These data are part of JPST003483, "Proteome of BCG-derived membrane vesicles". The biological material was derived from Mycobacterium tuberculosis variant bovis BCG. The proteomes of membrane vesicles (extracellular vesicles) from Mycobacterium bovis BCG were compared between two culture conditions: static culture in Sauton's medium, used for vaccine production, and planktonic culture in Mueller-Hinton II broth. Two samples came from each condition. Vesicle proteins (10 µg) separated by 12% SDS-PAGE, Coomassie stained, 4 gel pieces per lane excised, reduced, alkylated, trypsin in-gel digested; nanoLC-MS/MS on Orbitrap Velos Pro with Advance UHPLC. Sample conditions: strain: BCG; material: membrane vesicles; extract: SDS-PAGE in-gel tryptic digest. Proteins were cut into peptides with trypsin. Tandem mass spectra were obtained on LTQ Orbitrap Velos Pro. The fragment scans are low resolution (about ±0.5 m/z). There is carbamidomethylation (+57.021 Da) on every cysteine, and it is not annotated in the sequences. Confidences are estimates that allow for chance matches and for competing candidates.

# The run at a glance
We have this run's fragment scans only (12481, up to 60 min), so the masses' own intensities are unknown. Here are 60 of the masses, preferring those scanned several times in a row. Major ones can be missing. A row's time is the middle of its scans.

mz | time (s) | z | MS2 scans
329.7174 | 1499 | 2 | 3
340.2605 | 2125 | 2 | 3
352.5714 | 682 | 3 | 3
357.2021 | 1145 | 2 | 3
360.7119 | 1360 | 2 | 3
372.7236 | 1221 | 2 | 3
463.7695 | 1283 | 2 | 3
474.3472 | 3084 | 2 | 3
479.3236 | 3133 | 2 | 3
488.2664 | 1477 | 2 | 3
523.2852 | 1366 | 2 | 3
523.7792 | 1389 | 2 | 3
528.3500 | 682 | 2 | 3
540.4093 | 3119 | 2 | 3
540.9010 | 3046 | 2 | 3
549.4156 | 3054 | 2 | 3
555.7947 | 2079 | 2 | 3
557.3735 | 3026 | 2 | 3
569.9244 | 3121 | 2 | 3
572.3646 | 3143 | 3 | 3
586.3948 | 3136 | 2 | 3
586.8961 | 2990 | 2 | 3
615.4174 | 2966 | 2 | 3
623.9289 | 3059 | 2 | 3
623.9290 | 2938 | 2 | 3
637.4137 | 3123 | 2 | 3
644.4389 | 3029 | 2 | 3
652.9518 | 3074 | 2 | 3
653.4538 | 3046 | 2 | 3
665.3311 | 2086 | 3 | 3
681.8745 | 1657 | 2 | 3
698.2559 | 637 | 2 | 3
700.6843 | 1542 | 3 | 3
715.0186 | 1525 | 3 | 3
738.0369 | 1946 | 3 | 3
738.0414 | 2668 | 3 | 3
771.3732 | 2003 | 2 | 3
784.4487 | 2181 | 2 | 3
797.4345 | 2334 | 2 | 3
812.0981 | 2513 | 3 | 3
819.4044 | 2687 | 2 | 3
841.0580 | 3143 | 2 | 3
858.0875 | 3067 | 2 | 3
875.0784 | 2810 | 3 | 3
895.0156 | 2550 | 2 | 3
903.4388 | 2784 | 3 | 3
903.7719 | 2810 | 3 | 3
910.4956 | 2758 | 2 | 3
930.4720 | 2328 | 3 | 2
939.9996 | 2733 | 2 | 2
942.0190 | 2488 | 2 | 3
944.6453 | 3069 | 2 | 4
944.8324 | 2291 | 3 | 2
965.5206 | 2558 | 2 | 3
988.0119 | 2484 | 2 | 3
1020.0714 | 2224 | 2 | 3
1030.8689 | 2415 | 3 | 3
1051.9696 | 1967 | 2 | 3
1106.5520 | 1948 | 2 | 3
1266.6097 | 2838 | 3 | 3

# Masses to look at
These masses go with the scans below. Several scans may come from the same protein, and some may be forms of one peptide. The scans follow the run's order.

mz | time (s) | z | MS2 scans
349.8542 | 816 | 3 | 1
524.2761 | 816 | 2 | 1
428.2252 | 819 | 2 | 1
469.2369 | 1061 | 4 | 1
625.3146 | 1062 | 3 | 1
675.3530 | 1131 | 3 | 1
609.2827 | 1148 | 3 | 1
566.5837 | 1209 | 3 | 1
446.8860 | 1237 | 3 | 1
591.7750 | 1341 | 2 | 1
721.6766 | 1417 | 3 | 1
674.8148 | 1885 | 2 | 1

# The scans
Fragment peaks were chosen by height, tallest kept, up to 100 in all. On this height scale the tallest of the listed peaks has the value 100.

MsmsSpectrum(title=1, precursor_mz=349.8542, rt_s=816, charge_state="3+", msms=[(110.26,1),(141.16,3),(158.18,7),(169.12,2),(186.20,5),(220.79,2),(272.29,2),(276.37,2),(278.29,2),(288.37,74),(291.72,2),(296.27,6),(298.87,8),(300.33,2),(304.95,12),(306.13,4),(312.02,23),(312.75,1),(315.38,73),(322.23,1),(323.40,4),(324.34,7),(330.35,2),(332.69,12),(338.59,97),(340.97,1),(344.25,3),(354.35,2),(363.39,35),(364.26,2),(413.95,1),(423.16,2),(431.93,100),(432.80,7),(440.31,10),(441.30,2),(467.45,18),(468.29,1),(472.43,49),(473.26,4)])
Proposed sequence: NAHERPAPR
Match confidence: 0.99
Alternatives: -
Fragment ions: 169.12 [b2-NH3]; 186.20 [b2]; 288.37 [y7^3+]; 298.87 [y5^2+]; 304.95 [b5^2+]; 312.02 [y8^3+]; 323.40 [b3]; 363.39 [y6^2+]; 431.93 [y7^2+]; 440.31 [y4]; 441.30 [y4 M+1]; 467.45 [y8^2+]

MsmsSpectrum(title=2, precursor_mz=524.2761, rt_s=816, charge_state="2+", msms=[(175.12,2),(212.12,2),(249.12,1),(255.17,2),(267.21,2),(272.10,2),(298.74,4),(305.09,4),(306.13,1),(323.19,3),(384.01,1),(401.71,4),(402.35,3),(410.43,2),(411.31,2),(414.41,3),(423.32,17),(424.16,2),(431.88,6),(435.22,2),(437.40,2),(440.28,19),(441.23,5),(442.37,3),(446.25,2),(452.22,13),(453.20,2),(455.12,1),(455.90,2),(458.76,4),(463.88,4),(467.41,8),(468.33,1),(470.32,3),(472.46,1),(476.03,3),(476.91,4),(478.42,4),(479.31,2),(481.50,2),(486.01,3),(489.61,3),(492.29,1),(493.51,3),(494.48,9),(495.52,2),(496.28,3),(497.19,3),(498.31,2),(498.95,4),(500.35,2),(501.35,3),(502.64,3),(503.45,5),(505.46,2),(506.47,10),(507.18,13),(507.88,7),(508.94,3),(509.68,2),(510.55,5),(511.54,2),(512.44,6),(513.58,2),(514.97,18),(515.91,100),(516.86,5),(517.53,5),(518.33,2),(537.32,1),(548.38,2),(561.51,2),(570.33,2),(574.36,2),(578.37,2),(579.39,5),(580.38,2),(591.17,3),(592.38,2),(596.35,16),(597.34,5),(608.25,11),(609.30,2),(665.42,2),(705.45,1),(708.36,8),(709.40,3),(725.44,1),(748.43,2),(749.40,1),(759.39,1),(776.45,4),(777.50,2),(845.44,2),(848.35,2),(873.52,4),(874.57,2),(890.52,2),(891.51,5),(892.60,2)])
Proposed sequence: NAHERPAPR
Match confidence: 0.99
Alternatives: -
Fragment ions: 175.12 [y1]; 255.17 [y2-NH3]; 272.10 [y2]; 305.09 [b3-H2O]; 323.19 [b3]; 435.22 [b4-NH3]; 440.28 [y4]; 441.23 [y4 M+1]; 452.22 [b4]; 453.20 [b4 M+1]; 591.17 [b5-NH3]; 596.35 [y5]; 597.34 [y5 M+1]; 608.25 [b5]; 609.30 [b5 M+1]; 708.36 [y6-NH3]; 709.40 [y6-NH3 M+1]; 776.45 [b7]; 777.50 [b7 M+1]; 873.52 [b8]; 874.57 [b8 M+1]

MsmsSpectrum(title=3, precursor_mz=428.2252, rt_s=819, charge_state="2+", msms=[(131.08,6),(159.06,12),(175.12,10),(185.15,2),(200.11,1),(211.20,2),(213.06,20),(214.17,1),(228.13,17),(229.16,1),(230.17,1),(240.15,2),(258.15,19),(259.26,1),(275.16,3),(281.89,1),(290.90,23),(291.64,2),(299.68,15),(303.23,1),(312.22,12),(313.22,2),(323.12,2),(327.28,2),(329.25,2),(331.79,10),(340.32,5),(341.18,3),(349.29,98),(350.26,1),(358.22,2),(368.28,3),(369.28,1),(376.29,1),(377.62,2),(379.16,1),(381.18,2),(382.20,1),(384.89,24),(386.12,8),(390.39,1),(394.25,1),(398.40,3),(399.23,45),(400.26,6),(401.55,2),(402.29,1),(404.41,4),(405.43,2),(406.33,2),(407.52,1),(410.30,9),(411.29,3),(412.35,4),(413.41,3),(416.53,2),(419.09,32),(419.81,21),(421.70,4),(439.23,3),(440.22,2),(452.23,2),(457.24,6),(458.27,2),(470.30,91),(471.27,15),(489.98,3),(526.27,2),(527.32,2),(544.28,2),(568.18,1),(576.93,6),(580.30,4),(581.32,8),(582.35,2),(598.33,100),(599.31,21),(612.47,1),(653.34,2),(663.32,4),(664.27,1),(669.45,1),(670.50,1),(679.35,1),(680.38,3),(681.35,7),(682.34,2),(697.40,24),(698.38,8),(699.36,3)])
Proposed sequence: SAVQASHR
Match confidence: 0.99
Alternatives: -
Fragment ions: 131.08 [a2]; 159.06 [b2]; 175.12 [y1]; 258.15 [b3]; 290.90 [y5-H2O^2+]; 299.68 [y5^2+]; 312.22 [y2]; 349.29 [y6^2+]; 358.22 [a4]; 368.28 [b4-H2O]; 384.89 [y7^2+]; 399.23 [y3]; 400.26 [y3 M+1]; 419.09 [precursor-H2O^2+]; 439.23 [b5-H2O]; 457.24 [b5]; 458.27 [b5 M+1]; 470.30 [y4]; 471.27 [y4 M+1]; 544.28 [b6]; 580.30 [y5-H2O]; 581.32 [y5-NH3]; 582.35 [y5-NH3 M+1]; 598.33 [y5]; 599.31 [y5 M+1]; 663.32 [b7-H2O]; 680.38 [y6-NH3]; 681.35 [b7]; 682.34 [b7 M+1]; 697.40 [y6]; 698.38 [y6 M+1]

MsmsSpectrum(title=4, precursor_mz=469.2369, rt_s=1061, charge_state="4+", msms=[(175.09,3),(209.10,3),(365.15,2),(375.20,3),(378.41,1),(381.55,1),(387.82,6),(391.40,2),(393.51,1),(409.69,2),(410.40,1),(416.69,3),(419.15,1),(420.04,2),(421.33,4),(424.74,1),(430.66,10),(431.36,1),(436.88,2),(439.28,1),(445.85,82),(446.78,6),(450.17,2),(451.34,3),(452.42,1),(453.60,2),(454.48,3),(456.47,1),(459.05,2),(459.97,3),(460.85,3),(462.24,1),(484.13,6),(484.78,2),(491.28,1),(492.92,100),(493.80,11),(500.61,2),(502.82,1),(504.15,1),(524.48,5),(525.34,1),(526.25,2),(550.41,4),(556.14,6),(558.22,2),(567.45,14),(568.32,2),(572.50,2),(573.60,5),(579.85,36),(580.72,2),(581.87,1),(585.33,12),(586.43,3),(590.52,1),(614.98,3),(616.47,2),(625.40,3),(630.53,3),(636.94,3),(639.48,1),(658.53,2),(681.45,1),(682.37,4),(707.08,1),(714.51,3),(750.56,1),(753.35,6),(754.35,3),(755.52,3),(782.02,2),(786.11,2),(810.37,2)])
Proposed sequence: HARPPSEDNREPIAER
Match confidence: 0.99
Alternatives: -
Fragment ions: 175.09 [y1]; 209.10 [b2]; 375.20 [y3]; 430.66 [b11^3+]; 445.85 [b8^2+]; 492.92 [y8^2+]; 567.45 [b15^3+ or y5-H2O]; 579.85 [y15^3+]; 585.33 [y5]; 586.43 [y5 M+1]; 614.98 [y10^2+]; 658.53 [y11^2+]; 714.51 [y6]; 755.52 [y13^2+]

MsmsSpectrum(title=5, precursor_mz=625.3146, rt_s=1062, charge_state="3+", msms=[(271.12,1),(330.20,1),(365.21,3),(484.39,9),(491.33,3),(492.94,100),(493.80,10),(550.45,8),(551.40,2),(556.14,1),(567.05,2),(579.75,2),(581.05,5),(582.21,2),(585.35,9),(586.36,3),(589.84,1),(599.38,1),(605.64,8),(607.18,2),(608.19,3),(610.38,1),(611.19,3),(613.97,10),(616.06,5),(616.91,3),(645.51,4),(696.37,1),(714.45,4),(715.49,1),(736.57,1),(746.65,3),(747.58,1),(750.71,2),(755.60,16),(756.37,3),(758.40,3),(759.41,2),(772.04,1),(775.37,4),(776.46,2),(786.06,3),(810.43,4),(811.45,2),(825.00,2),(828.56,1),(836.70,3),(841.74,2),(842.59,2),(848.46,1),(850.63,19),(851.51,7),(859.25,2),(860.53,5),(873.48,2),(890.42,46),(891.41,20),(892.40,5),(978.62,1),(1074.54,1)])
Same neutral mass as scan 4, in a different charge state and at about the same time. Recurring here: scan 4's y5, y6, y8^2+ and y13^2+.
Proposed sequence: HARPPSEDNREPIAER
Match confidence: 0.99
Alternatives: -
Fragment ions: 365.21 [b3]; 492.94 [y8^2+]; 581.05 [b10^2+]; 585.35 [y5]; 586.36 [y5 M+1]; 645.51 [b11^2+]; 714.45 [y6]; 715.49 [y6 M+1]; 755.60 [y13^2+]; 758.40 [b7-NH3]; 759.41 [b7-NH3 M+1]; 775.37 [b7]; 776.46 [b7 M+1]; 786.06 [b14^2+]; 850.63 [b15^2+]; 890.42 [b8]; 891.41 [b8 M+1]

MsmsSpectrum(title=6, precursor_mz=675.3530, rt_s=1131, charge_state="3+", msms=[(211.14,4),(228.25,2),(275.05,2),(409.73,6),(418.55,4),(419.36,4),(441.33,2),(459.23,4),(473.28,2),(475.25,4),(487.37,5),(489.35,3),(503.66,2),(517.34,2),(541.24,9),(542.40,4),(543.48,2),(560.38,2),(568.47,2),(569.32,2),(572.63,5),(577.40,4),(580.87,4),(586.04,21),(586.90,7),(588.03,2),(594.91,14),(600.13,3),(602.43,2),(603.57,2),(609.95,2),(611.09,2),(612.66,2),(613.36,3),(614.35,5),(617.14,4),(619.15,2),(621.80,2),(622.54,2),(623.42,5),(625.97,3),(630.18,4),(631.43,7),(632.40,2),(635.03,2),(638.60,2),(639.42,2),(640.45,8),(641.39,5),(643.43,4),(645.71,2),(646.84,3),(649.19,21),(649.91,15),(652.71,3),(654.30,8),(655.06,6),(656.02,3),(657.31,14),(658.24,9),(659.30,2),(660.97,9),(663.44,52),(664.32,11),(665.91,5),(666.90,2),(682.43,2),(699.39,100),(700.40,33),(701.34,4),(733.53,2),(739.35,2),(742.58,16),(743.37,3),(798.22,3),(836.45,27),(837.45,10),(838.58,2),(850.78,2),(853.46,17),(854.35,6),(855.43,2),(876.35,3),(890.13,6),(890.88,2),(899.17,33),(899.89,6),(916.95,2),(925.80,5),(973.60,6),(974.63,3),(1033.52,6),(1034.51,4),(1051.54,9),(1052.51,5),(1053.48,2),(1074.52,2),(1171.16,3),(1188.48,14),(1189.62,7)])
Proposed sequence: ARPSEPTNPTHHPISQVR
Match confidence: 0.99
Alternatives: -
Fragment ions: 211.14 [b2-NH3]; 228.25 [b2]; 489.35 [y4]; 541.24 [b5]; 542.40 [b5 M+1]; 586.04 [b11-H2O^2+ or y10^2+]; 594.91 [b11^2+]; 602.43 [y5]; 643.43 [y11^2+]; 663.44 [b12^2+]; 699.39 [y6]; 700.40 [y6 M+1]; 739.35 [b7]; 742.58 [y13^2+]; 836.45 [y7]; 837.45 [y7 M+1]; 853.46 [b8]; 854.35 [b8 M+1]; 899.17 [y16^2+]; 973.60 [y8]; 974.63 [y8 M+1]; 1033.52 [b10-H2O]; 1051.54 [b10]; 1052.51 [b10 M+1]; 1074.52 [y9]; 1188.48 [b11]; 1189.62 [b11 M+1]

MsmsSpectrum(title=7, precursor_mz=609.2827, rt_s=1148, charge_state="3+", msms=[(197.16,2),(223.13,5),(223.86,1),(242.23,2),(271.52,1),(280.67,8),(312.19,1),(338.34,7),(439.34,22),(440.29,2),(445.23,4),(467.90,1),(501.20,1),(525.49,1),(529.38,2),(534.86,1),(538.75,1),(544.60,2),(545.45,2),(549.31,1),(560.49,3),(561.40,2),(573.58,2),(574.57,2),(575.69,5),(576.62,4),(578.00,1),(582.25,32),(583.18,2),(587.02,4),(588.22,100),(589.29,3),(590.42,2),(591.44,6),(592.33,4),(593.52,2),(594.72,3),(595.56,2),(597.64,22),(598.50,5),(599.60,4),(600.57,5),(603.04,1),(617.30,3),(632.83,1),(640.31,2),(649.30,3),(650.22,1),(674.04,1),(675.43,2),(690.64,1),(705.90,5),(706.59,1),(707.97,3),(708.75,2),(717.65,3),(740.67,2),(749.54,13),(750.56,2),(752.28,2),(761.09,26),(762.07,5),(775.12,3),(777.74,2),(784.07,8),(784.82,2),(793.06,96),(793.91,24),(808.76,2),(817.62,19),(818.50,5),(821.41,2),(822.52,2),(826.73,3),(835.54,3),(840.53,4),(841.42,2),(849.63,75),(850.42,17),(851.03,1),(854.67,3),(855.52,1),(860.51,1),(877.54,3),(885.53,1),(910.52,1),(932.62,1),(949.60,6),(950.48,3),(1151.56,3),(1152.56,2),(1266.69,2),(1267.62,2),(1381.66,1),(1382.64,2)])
Proposed sequence: KLSSLM(ox)TGDSDDDGGRR
Match confidence: 0.99
Alternatives: -
Fragment ions: 223.13 [y4^2+]; 280.67 [y5^2+]; 338.34 [y6^2+]; 439.34 [y8^2+]; 445.23 [y4]; 529.38 [b5]; 560.49 [y5]; 575.69 [y11^2+]; 649.30 [y12^2+]; 705.90 [y13^2+]; 749.54 [y14^2+]; 784.07 [y15-H2O^2+]; 793.06 [y15^2+]; 817.62 [b16-H2O^2+]; 849.63 [y16^2+]; 877.54 [y8]; 949.60 [b9]; 950.48 [b9 M+1]; 1151.56 [b11]; 1152.56 [b11 M+1]; 1266.69 [b12]; 1267.62 [b12 M+1]

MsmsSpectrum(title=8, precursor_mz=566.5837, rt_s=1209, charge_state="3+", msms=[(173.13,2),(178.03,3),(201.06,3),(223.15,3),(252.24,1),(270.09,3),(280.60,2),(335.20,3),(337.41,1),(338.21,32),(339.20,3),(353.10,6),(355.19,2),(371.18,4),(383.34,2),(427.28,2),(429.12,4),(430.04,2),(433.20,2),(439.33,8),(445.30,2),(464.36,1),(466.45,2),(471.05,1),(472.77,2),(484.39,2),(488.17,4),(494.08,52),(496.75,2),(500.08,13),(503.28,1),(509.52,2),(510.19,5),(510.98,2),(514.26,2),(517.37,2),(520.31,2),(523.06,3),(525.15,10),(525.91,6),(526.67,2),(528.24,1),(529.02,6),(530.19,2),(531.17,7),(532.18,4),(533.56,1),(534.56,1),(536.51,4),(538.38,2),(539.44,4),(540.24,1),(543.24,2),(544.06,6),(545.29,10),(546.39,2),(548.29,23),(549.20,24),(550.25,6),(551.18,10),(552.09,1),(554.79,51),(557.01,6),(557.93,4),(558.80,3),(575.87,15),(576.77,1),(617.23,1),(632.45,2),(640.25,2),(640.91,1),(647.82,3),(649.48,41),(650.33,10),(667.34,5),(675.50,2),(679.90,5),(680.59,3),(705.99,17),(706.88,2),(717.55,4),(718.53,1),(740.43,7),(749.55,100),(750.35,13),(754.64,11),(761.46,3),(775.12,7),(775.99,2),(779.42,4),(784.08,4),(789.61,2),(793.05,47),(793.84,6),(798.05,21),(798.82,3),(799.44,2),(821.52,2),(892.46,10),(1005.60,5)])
Relative to scan 7, the neutral mass is about 128.10 Da lighter. Recurring here: that scan's y4, y6^2+, y8^2+, y11^2+, y13^2+, y14^2+ and y15^2+.
Proposed sequence: LSSLM(ox)TGDSDDDGGRR
Match confidence: 0.99
Alternatives: -
Fragment ions: 201.06 [b2]; 338.21 [y6^2+]; 439.33 [y8^2+]; 445.30 [y4]; 500.08 [y14^3+]; 525.15 [y10^2+]; 548.29 [b5]; 575.87 [y11^2+]; 649.48 [y12^2+ or b6]; 705.99 [y13^2+]; 749.55 [y14^2+]; 793.05 [y15^2+]

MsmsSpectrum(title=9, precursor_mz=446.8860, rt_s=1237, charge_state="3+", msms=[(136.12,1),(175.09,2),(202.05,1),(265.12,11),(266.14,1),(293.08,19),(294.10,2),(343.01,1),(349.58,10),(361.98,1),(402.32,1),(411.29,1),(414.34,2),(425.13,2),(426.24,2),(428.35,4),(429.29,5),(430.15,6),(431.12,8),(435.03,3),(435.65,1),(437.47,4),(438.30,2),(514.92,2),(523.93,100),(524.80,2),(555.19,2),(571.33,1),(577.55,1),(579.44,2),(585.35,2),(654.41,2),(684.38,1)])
Proposed sequence: YEPTYEPQRR
Match confidence: 0.90
Alternatives: -
Fragment ions: 265.12 [a2]; 293.08 [b2]; 349.58 [y8^3+]; 425.13 [y6^2+]; 523.93 [y8^2+]

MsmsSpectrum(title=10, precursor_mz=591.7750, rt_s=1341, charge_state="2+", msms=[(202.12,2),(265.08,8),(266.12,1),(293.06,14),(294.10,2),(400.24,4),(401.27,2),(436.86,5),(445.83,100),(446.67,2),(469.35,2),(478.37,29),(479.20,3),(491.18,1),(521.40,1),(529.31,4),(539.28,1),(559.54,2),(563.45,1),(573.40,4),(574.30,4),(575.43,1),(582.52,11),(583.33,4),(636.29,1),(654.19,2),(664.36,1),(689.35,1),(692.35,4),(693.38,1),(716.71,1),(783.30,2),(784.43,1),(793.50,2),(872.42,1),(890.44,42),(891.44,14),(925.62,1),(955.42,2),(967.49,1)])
Proposed sequence: YEPTYEPQR
Match confidence: 0.99
Alternatives: -
Fragment ions: 265.08 [a2]; 293.06 [b2]; 400.24 [y3]; 436.86 [y7-H2O^2+]; 445.83 [y7^2+]; 491.18 [b4]; 529.31 [y4]; 582.52 [precursor-H2O^2+]; 692.35 [y5]; 693.38 [y5 M+1]; 783.30 [b6]; 784.43 [b6 M+1]; 890.44 [y7]; 891.44 [y7 M+1]

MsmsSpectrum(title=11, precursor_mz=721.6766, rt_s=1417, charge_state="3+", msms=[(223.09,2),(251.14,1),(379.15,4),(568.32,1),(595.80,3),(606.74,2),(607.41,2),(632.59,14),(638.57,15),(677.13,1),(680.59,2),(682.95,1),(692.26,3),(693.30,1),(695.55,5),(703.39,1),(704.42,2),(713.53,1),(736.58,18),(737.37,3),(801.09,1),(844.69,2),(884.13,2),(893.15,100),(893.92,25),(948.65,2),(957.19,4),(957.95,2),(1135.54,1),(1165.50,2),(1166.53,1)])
Proposed sequence: SYQPSEPSGPAEPVNRYER
Match confidence: 0.90
Alternatives: -
Fragment ions: 223.09 [a2]; 251.14 [b2]; 379.15 [b3]; 595.80 [y16^3+]; 632.59 [y17-H2O^3+]; 638.57 [y17^3+]; 692.26 [b6]; 693.30 [b6 M+1]; 736.58 [y13^2+]; 893.15 [y16^2+]; 957.19 [y17^2+]

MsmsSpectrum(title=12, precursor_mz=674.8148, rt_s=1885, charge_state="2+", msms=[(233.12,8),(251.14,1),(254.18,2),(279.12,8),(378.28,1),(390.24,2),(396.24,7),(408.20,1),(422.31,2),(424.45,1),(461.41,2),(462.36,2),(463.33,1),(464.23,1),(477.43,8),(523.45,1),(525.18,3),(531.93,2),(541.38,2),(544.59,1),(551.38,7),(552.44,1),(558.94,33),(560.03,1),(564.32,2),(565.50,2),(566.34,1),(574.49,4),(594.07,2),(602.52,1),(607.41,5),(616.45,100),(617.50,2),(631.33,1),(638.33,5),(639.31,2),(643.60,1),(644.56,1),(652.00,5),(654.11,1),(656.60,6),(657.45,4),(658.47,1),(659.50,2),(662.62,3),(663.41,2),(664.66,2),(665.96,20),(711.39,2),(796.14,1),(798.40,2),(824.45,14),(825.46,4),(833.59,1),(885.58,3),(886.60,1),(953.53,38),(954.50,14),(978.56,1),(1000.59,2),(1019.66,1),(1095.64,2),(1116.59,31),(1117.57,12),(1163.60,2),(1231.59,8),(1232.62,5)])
Proposed sequence: RPPAESWEYDV
Match confidence: 0.99
Alternatives: -
Fragment ions: 233.12 [y2]; 396.24 [y3]; 477.43 [b8^2+]; 525.18 [y4]; 551.38 [b5]; 552.44 [b5 M+1]; 558.94 [b9^2+]; 616.45 [b10^2+]; 638.33 [b6]; 639.31 [b6 M+1]; 665.96 [precursor-H2O^2+]; 798.40 [y6]; 824.45 [b7]; 825.46 [b7 M+1]; 953.53 [b8]; 954.50 [b8 M+1]; 1116.59 [b9]; 1117.57 [b9 M+1]; 1231.59 [b10]; 1232.62 [b10 M+1]

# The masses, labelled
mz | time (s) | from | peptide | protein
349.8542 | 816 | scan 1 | NAHERPAPR | DUF6542 domain-containing protein (A0AB73YGP5)
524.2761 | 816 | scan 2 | NAHERPAPR | DUF6542 domain-containing protein (A0AB73YGP5)
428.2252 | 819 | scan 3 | SAVQASHR | DUF6542 domain-containing protein (A0AB73YGP5)
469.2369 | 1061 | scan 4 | HARPPSEDNREPIAER | DUF6542 domain-containing protein (A0AB73YGP5)
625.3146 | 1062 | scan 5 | HARPPSEDNREPIAER | DUF6542 domain-containing protein (A0AB73YGP5)
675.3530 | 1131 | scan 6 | ARPSEPTNPTHHPISQVR | DUF6542 domain-containing protein (A0AB73YGP5)
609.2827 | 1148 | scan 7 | KLSSLM(ox)TGDSDDDGGRR | DUF6542 domain-containing protein (A0AB73YGP5)
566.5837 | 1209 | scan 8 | LSSLM(ox)TGDSDDDGGRR | DUF6542 domain-containing protein (A0AB73YGP5)
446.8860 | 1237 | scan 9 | YEPTYEPQRR | DUF6542 domain-containing protein (A0AB73YGP5)
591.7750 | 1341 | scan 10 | YEPTYEPQR | DUF6542 domain-containing protein (A0AB73YGP5)
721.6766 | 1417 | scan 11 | SYQPSEPSGPAEPVNRYER | DUF6542 domain-containing protein (A0AB73YGP5)
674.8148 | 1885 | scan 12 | RPPAESWEYDV | DUF6542 domain-containing protein (A0AB73YGP5)

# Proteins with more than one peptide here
- Scans 1, 2, 3, 4, 5, 6, 7, 8, 9, 10, 11 and 12: 10 peptides of DUF6542 domain-containing protein (DSJ38_15360, A0AB73YGP5). These scans cover residues 8-15, 152-168, 180-195, 212-220, 229-247, 258-267, 269-286 and 317-327 of its 327 residues.